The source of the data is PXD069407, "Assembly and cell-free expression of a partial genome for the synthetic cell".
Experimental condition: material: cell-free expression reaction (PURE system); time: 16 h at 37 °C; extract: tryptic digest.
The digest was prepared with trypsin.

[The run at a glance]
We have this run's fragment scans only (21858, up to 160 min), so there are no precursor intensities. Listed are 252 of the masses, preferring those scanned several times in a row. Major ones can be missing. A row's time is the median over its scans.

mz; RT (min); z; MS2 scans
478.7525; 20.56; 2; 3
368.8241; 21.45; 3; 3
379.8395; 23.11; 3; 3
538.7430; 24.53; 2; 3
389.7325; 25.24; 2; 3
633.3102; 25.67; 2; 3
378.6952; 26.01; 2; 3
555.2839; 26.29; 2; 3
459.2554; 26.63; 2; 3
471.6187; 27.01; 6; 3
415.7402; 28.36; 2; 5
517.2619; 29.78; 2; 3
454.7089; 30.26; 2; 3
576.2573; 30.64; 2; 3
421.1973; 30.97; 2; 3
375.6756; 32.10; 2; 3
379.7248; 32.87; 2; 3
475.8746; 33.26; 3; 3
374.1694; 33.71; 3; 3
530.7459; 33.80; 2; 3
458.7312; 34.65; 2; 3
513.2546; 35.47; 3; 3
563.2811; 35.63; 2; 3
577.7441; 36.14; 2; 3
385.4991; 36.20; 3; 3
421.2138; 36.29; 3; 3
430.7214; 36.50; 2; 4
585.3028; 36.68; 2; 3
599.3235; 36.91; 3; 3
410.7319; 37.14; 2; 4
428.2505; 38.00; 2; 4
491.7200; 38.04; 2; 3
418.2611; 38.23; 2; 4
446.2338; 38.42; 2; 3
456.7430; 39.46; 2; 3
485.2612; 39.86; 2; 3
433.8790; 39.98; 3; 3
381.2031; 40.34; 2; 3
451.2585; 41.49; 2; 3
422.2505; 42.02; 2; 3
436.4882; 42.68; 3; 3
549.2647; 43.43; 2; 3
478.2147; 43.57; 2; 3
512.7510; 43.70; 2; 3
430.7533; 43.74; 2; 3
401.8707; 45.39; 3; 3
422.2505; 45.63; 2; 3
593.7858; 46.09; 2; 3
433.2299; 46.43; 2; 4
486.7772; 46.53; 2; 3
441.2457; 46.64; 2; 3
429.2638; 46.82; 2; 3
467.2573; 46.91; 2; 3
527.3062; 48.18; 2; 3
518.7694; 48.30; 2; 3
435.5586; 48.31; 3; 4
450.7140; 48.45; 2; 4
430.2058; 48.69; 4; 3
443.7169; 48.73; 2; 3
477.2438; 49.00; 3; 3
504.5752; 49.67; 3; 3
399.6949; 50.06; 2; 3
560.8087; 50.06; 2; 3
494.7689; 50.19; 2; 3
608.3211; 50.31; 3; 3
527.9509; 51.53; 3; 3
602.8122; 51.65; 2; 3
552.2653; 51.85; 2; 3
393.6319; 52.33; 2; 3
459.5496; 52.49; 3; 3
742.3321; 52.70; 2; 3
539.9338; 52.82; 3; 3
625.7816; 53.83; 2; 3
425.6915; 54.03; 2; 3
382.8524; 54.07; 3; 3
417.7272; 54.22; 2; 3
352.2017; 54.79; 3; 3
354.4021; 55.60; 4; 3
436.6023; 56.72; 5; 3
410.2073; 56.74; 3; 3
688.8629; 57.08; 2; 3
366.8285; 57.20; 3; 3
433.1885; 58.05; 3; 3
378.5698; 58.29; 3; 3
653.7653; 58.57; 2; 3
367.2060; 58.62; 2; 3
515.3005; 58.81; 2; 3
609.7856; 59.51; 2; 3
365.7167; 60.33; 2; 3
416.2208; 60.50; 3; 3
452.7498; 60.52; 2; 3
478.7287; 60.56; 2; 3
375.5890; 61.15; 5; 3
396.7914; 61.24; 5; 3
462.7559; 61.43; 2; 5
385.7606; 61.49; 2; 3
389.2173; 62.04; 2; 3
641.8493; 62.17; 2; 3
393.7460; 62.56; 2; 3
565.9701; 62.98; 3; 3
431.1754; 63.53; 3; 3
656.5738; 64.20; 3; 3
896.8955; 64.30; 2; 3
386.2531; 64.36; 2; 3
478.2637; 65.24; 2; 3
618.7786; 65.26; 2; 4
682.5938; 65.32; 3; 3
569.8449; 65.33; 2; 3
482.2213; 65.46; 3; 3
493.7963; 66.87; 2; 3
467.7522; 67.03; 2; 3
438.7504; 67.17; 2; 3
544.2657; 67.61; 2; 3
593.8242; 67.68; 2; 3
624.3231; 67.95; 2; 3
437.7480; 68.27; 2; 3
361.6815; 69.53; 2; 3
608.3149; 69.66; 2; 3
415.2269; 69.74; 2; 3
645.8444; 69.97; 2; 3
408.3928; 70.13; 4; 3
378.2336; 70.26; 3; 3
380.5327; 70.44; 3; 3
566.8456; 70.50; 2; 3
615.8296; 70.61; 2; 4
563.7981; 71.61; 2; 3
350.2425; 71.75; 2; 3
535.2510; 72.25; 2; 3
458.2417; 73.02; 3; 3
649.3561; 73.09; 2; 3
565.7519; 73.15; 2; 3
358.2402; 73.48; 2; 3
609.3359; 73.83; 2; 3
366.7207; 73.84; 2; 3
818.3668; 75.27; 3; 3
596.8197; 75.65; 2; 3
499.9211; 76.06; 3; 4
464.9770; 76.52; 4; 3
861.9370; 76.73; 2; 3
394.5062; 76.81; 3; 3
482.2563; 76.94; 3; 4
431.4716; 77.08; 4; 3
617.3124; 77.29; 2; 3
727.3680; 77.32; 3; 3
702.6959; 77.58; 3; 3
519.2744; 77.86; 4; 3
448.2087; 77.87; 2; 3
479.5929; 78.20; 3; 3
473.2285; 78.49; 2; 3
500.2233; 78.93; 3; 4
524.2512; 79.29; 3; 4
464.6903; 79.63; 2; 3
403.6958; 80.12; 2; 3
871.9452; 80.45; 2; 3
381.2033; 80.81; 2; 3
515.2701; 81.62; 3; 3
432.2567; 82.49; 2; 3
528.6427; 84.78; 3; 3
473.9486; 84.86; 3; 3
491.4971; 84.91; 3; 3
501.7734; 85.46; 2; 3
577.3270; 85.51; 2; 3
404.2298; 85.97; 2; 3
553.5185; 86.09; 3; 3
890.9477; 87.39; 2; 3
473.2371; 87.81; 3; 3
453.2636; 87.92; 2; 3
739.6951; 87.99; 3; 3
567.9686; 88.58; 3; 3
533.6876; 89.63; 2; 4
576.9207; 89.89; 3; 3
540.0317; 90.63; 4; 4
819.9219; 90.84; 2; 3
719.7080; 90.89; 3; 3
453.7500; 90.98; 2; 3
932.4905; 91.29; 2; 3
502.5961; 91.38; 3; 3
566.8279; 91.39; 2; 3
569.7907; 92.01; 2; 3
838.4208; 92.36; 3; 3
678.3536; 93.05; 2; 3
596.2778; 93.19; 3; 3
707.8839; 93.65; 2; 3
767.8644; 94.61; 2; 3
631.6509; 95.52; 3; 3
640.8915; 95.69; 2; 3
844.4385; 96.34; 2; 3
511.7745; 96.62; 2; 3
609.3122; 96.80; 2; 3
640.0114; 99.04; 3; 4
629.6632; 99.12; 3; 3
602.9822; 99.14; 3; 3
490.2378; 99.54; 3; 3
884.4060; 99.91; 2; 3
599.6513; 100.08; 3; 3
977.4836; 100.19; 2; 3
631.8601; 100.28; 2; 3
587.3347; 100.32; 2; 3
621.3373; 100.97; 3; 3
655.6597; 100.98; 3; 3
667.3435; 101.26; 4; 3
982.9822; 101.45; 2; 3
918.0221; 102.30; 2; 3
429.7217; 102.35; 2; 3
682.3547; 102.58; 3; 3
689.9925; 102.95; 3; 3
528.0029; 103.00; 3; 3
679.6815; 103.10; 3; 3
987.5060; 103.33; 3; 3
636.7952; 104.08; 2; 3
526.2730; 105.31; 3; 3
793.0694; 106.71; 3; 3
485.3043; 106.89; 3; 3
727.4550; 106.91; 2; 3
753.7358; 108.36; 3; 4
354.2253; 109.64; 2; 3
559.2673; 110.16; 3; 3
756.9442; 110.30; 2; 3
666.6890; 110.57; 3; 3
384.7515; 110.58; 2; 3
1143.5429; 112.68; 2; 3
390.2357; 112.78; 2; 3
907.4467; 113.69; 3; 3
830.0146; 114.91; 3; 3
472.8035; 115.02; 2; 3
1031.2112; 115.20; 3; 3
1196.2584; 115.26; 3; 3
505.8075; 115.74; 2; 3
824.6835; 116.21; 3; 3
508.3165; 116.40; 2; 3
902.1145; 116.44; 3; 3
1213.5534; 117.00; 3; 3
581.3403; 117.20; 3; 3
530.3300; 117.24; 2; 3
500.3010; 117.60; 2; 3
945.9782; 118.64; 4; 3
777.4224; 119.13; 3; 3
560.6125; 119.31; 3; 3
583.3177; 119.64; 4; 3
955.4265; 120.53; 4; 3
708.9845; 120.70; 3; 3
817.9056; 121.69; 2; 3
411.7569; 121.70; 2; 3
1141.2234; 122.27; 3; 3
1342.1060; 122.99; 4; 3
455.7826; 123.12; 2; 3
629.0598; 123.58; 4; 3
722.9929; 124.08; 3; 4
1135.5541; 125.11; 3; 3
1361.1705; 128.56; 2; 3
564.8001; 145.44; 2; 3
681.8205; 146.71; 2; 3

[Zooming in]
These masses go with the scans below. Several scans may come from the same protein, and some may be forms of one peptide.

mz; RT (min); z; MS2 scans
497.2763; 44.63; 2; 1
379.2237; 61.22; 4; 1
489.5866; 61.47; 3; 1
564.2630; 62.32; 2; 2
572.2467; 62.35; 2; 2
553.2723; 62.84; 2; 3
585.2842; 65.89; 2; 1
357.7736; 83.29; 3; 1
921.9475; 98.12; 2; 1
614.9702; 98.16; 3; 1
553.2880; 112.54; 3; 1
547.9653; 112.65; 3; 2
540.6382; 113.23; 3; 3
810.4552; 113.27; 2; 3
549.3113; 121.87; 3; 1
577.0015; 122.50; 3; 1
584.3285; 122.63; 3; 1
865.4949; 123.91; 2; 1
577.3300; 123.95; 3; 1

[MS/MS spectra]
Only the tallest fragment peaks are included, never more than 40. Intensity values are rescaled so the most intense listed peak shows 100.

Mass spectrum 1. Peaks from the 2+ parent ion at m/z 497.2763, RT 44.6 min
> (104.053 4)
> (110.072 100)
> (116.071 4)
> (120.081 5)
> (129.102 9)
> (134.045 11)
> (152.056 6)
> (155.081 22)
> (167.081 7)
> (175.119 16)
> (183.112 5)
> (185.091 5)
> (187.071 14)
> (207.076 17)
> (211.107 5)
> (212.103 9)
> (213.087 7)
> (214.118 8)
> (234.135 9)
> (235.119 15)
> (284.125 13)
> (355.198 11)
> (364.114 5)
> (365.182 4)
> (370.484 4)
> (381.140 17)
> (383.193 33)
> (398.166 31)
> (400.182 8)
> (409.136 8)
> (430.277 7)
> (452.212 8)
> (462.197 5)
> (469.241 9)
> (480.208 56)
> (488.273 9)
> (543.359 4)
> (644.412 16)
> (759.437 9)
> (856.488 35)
Peak labels: 110.072 (H immonium); 175.119 (y1); 235.119 (b2); 430.277 (y4); 488.273 (prec-H2O²⁺); 543.359 (y5); 644.412 (y6); 759.437 (y7); 856.488 (y8)
Assignment: HPDTLLAAR
Confidence in the match: 0.99

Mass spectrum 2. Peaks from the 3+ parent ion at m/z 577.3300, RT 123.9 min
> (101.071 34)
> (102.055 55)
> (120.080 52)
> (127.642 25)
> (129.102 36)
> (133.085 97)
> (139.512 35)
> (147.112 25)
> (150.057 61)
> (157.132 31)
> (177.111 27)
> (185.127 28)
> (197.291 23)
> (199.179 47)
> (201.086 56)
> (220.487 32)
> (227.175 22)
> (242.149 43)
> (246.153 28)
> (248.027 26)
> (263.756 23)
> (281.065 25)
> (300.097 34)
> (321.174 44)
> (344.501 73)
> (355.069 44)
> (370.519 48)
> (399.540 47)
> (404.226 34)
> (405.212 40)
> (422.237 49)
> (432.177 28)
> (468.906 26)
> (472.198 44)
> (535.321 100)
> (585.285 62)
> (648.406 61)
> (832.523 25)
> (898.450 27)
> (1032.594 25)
Peak labels: 101.071 (Q immonium); 102.055 (E immonium); 120.080 (F immonium); 129.102 (y1-H2O); 147.112 (y1); 404.226 (y3-H2O); 405.212 (y3-NH3); 422.237 (y3); 472.198 (b4); 535.321 (y4); 585.285 (b5); 648.406 (y5); 832.523 (y7); 898.450 (b8); 1032.594 (y9)
Assignment: N(deam)DIQIIAEALLIQFK
Confidence in the match: 0.90
Also possible: NDIQ(deam)IIAEALLIQFK - 0.05

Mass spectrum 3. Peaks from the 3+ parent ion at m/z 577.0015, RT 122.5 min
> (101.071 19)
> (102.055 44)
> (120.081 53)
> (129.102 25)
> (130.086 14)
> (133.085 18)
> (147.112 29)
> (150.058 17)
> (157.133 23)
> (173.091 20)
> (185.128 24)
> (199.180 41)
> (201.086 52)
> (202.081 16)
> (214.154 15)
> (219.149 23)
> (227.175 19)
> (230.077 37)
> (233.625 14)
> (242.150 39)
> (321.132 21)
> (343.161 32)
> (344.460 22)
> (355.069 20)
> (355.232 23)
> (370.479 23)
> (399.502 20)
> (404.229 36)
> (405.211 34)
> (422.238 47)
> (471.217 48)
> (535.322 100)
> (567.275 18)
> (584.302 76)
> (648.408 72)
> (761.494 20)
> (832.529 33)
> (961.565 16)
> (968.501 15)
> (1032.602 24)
Relative to scan 2, this peptide measures about 0.99 Da lighter. Recurring here: scan 2's y1, y3, y4, y5, y7 and y9. Moved by the same mass: that scan's b4 to 471.217, b5 to 584.302.
Peak labels: 101.071 (Q immonium); 102.055 (E immonium); 120.081 (F immonium); 129.102 (y1-H2O); 130.086 (y1-NH3); 147.112 (y1); 157.133 (IA-CO internal); 173.091 (AE-CO internal); 185.128 (IA internal); 199.180 (II-CO internal); 201.086 (AE internal); 202.081 (a2); 214.154 (IQ-CO internal); 227.175 (II internal); 230.077 (b2); 242.150 (IQ internal); 343.161 (b3); 355.232 (IQI internal); 404.229 (y3-H2O); 405.211 (y3-NH3); 422.238 (y3); 471.217 (b4); 535.322 (y4); 567.275 (b5-NH3); 584.302 (b5); 648.408 (y5); 761.494 (y6); 832.529 (y7); 961.565 (y8); 968.501 (b9); 1032.602 (y9)
Assignment: NDIQIIAEALLIQFK
Confidence in the match: 0.99

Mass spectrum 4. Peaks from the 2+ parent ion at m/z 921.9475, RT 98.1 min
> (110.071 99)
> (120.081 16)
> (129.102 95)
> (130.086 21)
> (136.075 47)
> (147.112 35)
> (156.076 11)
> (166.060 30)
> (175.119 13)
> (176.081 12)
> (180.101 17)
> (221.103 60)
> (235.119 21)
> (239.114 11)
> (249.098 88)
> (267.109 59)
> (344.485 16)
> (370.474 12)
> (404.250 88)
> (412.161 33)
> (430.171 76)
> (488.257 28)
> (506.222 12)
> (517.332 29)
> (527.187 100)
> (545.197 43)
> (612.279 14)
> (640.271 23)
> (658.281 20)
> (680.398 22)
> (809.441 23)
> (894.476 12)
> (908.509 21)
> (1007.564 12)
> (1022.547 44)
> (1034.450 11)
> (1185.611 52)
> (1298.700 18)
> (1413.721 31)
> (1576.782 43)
Peak labels: 110.071 (H immonium); 129.102 (y1-H2O); 130.086 (y1-NH3); 136.075 (Y immonium); 147.112 (y1); 239.114 (a2); 249.098 (b2-H2O); 267.109 (b2); 404.250 (y4); 412.161 (b3-H2O); 430.171 (b3); 506.222 (DLYN internal); 517.332 (y5); 527.187 (b4-H2O); 545.197 (b4); 640.271 (b5-H2O); 658.281 (b5); 680.398 (y6); 809.441 (y7); 908.509 (y8); 1022.547 (y9); 1034.450 (b8); 1185.611 (y10); 1298.700 (y11); 1413.721 (y12); 1576.782 (y13)
Assignment: EHYDLYNVEYISGLK
Confidence in the match: 0.99

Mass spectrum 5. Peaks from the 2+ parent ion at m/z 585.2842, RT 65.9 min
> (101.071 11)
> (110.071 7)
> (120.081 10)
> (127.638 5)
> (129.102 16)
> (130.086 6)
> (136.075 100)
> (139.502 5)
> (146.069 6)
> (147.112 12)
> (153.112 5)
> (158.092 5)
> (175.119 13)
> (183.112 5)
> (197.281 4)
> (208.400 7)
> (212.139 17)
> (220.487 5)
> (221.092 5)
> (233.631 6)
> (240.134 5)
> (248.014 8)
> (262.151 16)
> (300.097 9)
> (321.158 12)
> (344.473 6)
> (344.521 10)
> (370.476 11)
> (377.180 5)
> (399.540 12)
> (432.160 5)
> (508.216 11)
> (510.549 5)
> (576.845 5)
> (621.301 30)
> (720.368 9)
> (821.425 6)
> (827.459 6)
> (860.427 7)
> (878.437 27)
Peak labels: 101.071 (a2); 136.075 (Y immonium); 158.092 (y1-NH3); 175.119 (y1); 221.092 (YG internal); 262.151 (y2); 377.180 (y3); 508.216 (y4); 621.301 (y5); 720.368 (y6); 821.425 (y7); 860.427 (y8-H2O); 878.437 (y8)
Assignment: GAYGTVIMDSR
Confidence in the match: 0.99

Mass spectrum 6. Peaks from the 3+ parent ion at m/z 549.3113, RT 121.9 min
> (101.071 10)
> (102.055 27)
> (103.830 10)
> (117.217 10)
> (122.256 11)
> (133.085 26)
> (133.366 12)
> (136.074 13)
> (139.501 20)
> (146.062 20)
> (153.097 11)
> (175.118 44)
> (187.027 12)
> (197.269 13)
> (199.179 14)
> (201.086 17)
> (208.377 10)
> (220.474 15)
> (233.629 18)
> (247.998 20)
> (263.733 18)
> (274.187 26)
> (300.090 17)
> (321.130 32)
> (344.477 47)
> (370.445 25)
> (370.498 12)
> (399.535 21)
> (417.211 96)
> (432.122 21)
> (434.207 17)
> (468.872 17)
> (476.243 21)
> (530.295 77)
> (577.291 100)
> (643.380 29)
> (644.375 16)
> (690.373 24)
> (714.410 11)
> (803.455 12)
Peak labels: 101.071 (Q immonium); 102.055 (E immonium); 136.074 (Y immonium); 175.118 (y1); 201.086 (AE internal); 274.187 (y2); 417.211 (b3); 476.243 (y4); 530.295 (b4); 577.291 (y5); 643.380 (b5); 690.373 (y6); 714.410 (b6); 803.455 (y7)
Assignment: (+26)-VYQLLAELITSDVR
Confidence in the match: 0.90

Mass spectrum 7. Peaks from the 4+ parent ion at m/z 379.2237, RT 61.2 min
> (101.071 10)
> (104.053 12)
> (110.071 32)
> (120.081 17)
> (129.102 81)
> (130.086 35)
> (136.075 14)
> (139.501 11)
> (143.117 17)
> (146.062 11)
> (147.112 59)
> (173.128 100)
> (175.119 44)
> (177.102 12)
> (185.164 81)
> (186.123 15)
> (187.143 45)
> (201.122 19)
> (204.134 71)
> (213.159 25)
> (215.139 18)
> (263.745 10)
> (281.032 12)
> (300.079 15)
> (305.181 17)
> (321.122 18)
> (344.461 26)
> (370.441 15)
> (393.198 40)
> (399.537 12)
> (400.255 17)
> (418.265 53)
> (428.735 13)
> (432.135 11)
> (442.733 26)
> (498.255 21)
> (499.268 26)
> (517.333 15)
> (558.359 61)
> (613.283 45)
Peak labels: 129.102 (y1-H2O); 130.086 (y1-NH3); 147.112 (y1); 186.123 (y2-H2O); 201.122 (y4-NH3²⁺); 204.134 (y2); 305.181 (y3); 393.198 (b6²⁺); 400.255 (y4-H2O); 418.265 (y4); 442.733 (b7²⁺); 517.333 (y5)
Assignment: IRRDDEVIVLTGK
Confidence in the match: 0.99

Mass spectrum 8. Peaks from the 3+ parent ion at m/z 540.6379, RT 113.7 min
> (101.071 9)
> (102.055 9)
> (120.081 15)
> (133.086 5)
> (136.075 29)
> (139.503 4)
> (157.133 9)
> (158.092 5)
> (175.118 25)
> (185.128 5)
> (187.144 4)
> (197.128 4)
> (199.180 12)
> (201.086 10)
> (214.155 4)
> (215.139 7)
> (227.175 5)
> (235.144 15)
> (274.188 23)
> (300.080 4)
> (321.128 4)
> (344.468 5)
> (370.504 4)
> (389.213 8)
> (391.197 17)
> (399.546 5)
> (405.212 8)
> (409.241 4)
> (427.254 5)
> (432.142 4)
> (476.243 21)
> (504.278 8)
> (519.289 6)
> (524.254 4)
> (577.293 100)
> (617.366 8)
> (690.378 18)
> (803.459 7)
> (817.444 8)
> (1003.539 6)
Relative to scan 6, this peptide measures about 26.02 Da lighter. Recurring here: that scan's y1, y2, y4, y5, y6 and y7. Moved by the same mass: scan 6's b3 to 391.197, b4 to 504.278, b5 to 617.366.
Peak labels: 101.071 (Q immonium); 102.055 (E immonium); 136.075 (Y immonium); 157.133 (LA-CO internal); 158.092 (y1-NH3); 175.118 (y1); 185.128 (LA internal); 187.144 (IT-CO internal); 197.128 (IT-H2O internal); 199.180 (LL-CO internal); 201.086 (AE internal); 215.139 (IT internal); 227.175 (LL internal); 235.144 (a2); 274.188 (y2); 389.213 (y3); 391.197 (b3); 405.212 (YQL internal); 427.254 (LLAE internal); 476.243 (y4); 504.278 (b4); 577.293 (y5); 617.366 (b5); 690.378 (y6); 803.459 (y7); 817.444 (b7); 1003.539 (y9)
Assignment: VYQLLAELITSDVR
Confidence in the match: 0.99

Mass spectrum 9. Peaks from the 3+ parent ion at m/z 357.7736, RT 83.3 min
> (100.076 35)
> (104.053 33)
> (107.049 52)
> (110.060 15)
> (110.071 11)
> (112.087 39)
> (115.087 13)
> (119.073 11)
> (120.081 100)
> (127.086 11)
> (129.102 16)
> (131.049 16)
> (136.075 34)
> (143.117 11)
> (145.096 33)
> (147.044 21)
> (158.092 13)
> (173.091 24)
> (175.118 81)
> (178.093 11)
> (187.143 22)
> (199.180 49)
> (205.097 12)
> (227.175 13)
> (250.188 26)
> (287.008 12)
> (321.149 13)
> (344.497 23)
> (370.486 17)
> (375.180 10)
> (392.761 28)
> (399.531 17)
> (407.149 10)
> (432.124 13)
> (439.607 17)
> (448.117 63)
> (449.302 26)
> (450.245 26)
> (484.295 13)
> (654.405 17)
Peak labels: none made
Assignment: none found

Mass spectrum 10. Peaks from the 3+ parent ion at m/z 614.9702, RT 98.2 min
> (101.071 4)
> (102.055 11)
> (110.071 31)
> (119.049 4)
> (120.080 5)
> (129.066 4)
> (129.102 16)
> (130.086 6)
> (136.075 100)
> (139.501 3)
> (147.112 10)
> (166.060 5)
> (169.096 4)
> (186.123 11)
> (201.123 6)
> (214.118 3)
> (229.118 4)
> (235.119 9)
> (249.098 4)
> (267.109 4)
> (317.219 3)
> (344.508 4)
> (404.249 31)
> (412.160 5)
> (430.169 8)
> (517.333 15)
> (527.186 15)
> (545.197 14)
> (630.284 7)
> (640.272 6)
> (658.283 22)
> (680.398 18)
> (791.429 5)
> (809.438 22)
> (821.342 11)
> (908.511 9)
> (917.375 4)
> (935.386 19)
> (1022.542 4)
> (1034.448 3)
The same neutral mass as scan 4, at another charge and at about the same time. Shared peaks include scan 4's b8, y1, y4, y5, y6, y7, y8 and y9.
Peak labels: 102.055 (a1); 110.071 (H immonium); 129.102 (y1-H2O); 130.086 (y1-NH3); 136.075 (Y immonium); 147.112 (y1); 186.123 (NV-CO internal); 201.123 (IS internal); 214.118 (NV internal); 229.118 (DL internal); 249.098 (b2-H2O); 267.109 (b2); 317.219 (y3); 404.249 (y4); 412.160 (b3-H2O); 430.169 (b3); 517.333 (y5); 527.186 (b4-H2O); 545.197 (b4); 630.284 (a5); 640.272 (b5-H2O); 658.283 (b5); 680.398 (y6); 791.429 (y7-H2O); 809.438 (y7); 821.342 (b6); 908.511 (y8); 917.375 (b7-H2O); 935.386 (b7); 1022.542 (y9); 1034.448 (b8)
Assignment: EHYDLYNVEYISGLK
Confidence in the match: 0.99

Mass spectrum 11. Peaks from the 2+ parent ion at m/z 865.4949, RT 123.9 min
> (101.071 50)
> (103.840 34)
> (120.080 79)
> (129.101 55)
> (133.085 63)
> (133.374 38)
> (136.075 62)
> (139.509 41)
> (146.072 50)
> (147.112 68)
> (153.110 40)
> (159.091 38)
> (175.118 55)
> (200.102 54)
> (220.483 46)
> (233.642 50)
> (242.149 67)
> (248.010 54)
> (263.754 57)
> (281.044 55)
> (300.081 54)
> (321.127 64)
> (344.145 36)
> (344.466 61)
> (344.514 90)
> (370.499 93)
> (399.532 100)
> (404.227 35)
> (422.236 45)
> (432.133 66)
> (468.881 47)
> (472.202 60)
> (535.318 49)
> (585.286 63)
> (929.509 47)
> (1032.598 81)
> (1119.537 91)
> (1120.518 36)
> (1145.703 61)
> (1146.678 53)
Same neutral mass as scan 2, at another charge and at about the same time. The peaks in common include that scan's b4, b5, y1, y3, y4 and y9.
Peak labels: 101.071 (Q immonium); 120.080 (F immonium); 129.101 (y1-H2O); 147.112 (y1); 344.145 (b3); 404.227 (y3-H2O); 422.236 (y3); 472.202 (b4); 535.318 (y4); 585.286 (b5); 1032.598 (y9); 1145.703 (y10)
Assignment: N(deam)DIQIIAEALLIQFK
Confidence in the match: 0.98

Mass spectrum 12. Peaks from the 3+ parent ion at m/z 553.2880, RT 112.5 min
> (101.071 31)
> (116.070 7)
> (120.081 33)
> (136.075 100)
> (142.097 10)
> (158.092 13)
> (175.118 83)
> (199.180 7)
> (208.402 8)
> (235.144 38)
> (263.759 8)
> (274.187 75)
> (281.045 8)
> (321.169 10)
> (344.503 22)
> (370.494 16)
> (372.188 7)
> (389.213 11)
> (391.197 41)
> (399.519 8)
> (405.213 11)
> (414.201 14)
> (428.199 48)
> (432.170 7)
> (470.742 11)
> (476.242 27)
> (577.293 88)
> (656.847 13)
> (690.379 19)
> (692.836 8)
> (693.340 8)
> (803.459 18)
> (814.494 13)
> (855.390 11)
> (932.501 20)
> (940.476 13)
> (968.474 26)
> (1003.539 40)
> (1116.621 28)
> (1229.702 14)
Peak labels: none made
Assignment: unidentified

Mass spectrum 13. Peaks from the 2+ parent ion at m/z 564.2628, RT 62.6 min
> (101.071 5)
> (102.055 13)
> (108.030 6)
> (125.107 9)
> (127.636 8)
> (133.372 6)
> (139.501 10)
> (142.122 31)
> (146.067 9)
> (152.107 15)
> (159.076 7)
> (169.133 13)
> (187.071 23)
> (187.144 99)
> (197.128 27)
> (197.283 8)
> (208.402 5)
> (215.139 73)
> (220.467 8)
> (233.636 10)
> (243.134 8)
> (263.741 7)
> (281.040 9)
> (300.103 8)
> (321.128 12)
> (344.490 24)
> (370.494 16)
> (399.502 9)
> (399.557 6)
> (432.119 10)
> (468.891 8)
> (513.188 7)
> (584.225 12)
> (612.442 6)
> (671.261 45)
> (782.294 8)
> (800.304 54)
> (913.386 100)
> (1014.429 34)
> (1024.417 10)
Peak labels: 101.071 (Q immonium); 102.055 (E immonium); 159.076 (SA internal); 187.144 (a2); 197.128 (b2-H2O); 215.139 (b2); 243.134 (IE internal); 513.188 (y5); 584.225 (y6); 671.261 (y7); 782.294 (y8-H2O); 800.304 (y8); 913.386 (y9); 1014.429 (y10)
Assignment: LTIESATQGEG plus a sodium ion in place of a proton (+21.982 Da), site not determined
Confidence in the match: 0.90

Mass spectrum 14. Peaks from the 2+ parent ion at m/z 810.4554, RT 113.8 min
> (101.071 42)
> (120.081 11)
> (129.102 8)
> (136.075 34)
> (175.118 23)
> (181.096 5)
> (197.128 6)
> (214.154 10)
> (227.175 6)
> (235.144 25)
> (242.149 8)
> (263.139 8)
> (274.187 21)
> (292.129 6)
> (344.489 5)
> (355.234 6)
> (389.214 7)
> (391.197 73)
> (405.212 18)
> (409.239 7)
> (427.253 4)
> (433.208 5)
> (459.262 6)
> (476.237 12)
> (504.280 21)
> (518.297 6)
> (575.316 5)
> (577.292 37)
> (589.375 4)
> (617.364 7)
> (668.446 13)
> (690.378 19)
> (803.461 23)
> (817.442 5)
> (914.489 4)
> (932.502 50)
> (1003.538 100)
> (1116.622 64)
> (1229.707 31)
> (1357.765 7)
Same neutral mass as scan 8, at another charge and at about the same time. Recurring here: that scan's b7, y1, y2, y3, y5, y6, y7 and y9.
Peak labels: 101.071 (Q immonium); 136.075 (Y immonium); 175.118 (y1); 214.154 (QL-CO internal); 227.175 (LL internal); 235.144 (a2); 242.149 (QL internal); 263.139 (b2); 274.187 (y2); 292.129 (YQ internal); 355.234 (QLL internal); 389.214 (y3); 391.197 (b3); 405.212 (YQL internal); 427.253 (LLAE internal); 504.280 (b4); 518.297 (YQLL internal); 577.292 (y5); 617.364 (b5); 690.378 (y6); 803.461 (y7); 817.442 (b7); 914.489 (y8-H2O); 932.502 (y8); 1003.538 (y9); 1116.622 (y10); 1229.707 (y11); 1357.765 (y12)
Assignment: VYQLLAELITSDVR
Confidence in the match: 0.99

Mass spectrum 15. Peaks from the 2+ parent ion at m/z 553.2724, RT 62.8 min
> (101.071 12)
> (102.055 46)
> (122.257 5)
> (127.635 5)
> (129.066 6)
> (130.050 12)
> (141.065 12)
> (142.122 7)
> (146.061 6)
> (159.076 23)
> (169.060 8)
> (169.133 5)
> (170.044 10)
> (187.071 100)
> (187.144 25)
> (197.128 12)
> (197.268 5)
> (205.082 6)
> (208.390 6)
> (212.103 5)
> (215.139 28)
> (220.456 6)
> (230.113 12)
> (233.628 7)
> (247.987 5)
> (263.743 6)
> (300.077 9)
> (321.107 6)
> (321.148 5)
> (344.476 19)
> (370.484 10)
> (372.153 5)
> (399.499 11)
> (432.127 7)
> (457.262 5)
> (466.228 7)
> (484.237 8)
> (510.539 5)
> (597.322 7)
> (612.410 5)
Peak labels: 101.071 (Q immonium); 102.055 (E immonium); 187.071 (y2-H2O); 187.144 (a2); 197.128 (b2-H2O); 205.082 (y2); 215.139 (b2); 372.153 (y4-H2O); 457.262 (b4); 597.322 (b6-H2O)
Assignment: LTIESATQGEG
Confidence in the match: 0.90

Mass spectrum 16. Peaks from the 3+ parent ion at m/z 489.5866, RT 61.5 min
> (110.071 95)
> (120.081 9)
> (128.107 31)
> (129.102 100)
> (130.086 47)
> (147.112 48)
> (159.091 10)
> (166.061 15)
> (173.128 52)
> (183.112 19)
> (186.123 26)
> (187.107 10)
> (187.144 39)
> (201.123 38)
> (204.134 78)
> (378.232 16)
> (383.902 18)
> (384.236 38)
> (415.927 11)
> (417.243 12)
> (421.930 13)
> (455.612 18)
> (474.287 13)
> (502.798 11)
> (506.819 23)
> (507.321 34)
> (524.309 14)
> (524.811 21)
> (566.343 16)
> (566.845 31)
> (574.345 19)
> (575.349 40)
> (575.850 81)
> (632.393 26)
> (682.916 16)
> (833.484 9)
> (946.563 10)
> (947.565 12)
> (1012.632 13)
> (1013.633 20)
Peak labels: 110.071 (H immonium); 120.081 (F immonium); 129.102 (y1-H2O); 130.086 (y1-NH3); 147.112 (y1); 159.091 (W immonium)
Assignment: KLGYWAHESTFK
Confidence in the match: 0.60

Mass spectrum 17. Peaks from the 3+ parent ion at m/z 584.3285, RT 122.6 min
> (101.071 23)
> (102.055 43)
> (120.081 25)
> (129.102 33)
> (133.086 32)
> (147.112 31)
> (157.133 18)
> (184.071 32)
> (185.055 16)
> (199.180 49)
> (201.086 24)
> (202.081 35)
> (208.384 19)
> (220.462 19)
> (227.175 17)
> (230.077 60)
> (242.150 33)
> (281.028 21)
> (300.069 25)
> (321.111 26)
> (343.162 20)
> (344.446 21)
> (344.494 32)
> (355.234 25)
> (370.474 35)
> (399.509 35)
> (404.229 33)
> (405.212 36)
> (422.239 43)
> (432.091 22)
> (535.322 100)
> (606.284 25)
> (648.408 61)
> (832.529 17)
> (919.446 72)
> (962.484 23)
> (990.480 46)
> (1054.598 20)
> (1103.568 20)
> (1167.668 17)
Against scan 3, the neutral mass is about 21.98 Da heavier. Shared peaks include that scan's b2, b3, y1, y3, y4, y5 and y7. Moved by the same mass: scan 3's b9 to 990.480, y9 to 1054.598.
Peak labels: 101.071 (Q immonium); 120.081 (F immonium); 129.102 (y1-H2O); 147.112 (y1); 199.180 (II-CO internal); 202.081 (a2); 227.175 (II internal); 230.077 (b2); 242.150 (IQ internal); 343.162 (b3); 355.234 (IQI internal); 404.229 (y3-H2O); 405.212 (y3-NH3); 422.239 (y3); 535.322 (y4); 648.408 (y5); 832.529 (y7); 919.446 (b8); 962.484 (a9); 990.480 (b9); 1054.598 (y9); 1103.568 (b10); 1167.668 (y10)
Assignment: NDIQIIAEALLIQFK and a sodium ion in place of a proton (+21.982 Da), position not fixed by the fragments
Confidence in the match: 0.90

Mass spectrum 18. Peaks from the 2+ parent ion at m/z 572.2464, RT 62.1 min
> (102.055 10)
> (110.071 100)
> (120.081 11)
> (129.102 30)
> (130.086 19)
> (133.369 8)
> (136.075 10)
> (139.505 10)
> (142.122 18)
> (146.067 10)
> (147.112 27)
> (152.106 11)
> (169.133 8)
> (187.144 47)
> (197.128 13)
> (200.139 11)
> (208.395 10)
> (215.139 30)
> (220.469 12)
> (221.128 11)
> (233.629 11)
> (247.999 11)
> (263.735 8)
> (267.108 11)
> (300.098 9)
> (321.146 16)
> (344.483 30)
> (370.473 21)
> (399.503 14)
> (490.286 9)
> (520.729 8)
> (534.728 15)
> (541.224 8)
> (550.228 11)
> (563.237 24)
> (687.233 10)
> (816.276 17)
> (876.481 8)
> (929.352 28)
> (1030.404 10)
Peak labels: 102.055 (E immonium); 187.144 (a2); 197.128 (b2-H2O); 215.139 (b2); 563.237 (prec-H2O²⁺); 687.233 (y7); 816.276 (y8); 929.352 (y9); 1030.404 (y10)
Assignment: LTIESATQGEG plus a calcium ion in place of two protons (+37.947 Da), site not determined
Confidence in the match: 0.40

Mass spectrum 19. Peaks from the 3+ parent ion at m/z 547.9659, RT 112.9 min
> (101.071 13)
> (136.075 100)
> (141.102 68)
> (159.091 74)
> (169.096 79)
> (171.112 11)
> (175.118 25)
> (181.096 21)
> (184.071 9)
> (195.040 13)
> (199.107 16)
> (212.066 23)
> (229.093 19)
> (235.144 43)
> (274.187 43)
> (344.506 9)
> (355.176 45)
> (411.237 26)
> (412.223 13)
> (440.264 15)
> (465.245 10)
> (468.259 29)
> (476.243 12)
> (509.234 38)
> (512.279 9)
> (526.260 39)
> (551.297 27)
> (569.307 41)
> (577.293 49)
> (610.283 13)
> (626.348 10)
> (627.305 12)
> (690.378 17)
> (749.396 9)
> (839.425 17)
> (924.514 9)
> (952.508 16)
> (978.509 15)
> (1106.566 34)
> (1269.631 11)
Relative to scan 14, the neutral mass is about 21.98 Da heavier. Shared peaks include that scan's y1, y2, y5 and y6. Shifted by that mass: scan 14's b7 to 839.425.
Peak labels: 101.071 (Q immonium); 136.075 (Y immonium); 175.118 (y1); 235.144 (a2); 274.187 (y2); 476.243 (y4); 577.293 (y5); 626.348 (y11²⁺); 690.378 (y6); 839.425 (b7); 924.514 (a8); 952.508 (b8)
Assignment: VYQLLAELITSDVR and a sodium ion in place of a proton (+21.982 Da), position not fixed by the fragments
Confidence in the match: 0.90

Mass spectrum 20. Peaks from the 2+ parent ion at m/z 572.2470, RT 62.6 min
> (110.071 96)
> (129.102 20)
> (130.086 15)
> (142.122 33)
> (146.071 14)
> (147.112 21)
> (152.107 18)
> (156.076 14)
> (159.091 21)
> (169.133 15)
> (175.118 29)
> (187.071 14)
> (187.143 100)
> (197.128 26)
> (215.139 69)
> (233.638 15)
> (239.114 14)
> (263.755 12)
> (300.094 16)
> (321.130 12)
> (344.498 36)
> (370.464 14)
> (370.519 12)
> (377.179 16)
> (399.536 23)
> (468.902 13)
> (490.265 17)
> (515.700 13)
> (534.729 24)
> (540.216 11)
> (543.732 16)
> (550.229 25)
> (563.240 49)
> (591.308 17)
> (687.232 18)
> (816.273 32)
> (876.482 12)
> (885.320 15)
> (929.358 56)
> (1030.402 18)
Peak labels: 187.143 (a2); 197.128 (b2-H2O); 215.139 (b2); 563.240 (prec-H2O²⁺); 687.232 (y7); 816.273 (y8); 929.358 (y9); 1030.402 (y10)
Assignment: LTIESATQGEG with a calcium ion in place of two protons (+37.947 Da) (unlocalised)
Confidence in the match: 0.40

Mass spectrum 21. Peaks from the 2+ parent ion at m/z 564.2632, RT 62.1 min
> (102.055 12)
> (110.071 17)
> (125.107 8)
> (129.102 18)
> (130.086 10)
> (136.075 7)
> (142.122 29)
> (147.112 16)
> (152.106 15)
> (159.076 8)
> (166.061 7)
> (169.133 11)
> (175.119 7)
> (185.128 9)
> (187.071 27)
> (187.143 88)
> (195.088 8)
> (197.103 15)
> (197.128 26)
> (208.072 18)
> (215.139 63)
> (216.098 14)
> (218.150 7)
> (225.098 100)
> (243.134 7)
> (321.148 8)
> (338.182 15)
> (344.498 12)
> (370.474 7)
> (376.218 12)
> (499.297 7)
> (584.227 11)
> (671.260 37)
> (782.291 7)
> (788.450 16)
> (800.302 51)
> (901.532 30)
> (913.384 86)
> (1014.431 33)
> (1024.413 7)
The same precursor as scan 13. Shared peaks include scan 13's b2, y6, y7, y8, y9 and y10.
Peak labels: 102.055 (E immonium); 159.076 (SA internal); 187.143 (a2); 197.128 (b2-H2O); 215.139 (b2); 243.134 (IE internal); 584.227 (y6); 671.260 (y7); 782.291 (y8-H2O); 800.302 (y8); 913.384 (y9); 1014.431 (y10)
Assignment: LTIESATQGEG with a sodium ion in place of a proton (+21.982 Da) (unlocalised)
Confidence in the match: 0.90

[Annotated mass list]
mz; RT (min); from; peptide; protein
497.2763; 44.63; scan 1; HPDTLLAAR; glmS
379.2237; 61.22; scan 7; IRRDDEVIVLTGK; rplX
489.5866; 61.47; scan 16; KLGYWAHESTFK (uncertain); DNA polymerase (P03680), if the peptide is right
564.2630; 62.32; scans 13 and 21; LTIESATQGEG + a sodium ion in place of a proton (+21.982 Da) (site open); plsB
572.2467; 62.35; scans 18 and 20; LTIESATQGEG with a calcium ion in place of two protons (+37.947 Da); the site is not settled (only a guess); plsB, if the peptide is right
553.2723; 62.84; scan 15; LTIESATQGEG; plsB
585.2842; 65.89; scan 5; GAYGTVIMDSR; glmS
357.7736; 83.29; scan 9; unknown; -
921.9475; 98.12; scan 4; EHYDLYNVEYISGLK; DNA polymerase (P03680)
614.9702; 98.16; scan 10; EHYDLYNVEYISGLK; DNA polymerase (P03680)
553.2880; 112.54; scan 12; unknown; -
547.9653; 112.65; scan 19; VYQLLAELITSDVR with a sodium ion in place of a proton (+21.982 Da) (unlocalised); plsB
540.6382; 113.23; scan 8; VYQLLAELITSDVR; plsB
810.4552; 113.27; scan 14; VYQLLAELITSDVR; plsB
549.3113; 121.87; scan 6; (+26)-VYQLLAELITSDVR; plsB
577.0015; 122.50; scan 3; NDIQIIAEALLIQFK; DNA polymerase (P03680)
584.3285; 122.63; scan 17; NDIQIIAEALLIQFK and a sodium ion in place of a proton (+21.982 Da), position not fixed by the fragments; DNA polymerase (P03680)
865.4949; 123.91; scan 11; N(deam)DIQIIAEALLIQFK; DNA polymerase (P03680)
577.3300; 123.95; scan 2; N(deam)DIQIIAEALLIQFK (site uncertain); DNA polymerase (P03680)

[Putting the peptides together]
- Scans 1 and 5: 2 peptides of Glutamine--fructose-6-phosphate aminotransferase [isomerizing] (glmS, Q8XEG2, Escherichia coli). These scans cover residues 155-174 of its 609 residues.
- Scans 2, 3, 4, 10, 11 and 17: 2 peptides of DNA polymerase (2, P03680, Bacillus phage phi29). These scans cover residues 168-182 and 338-352 of its 575 residues. Scan 16 may belong here too.
- Scans 6, 8, 13, 14, 15, 19 and 21: 2 peptides of Glycerol-3-phosphate acyltransferase (plsB, P0A7A7, Escherichia coli). These scans cover residues 783-807 of its 807 residues. Scans 18 and 20 may belong here too.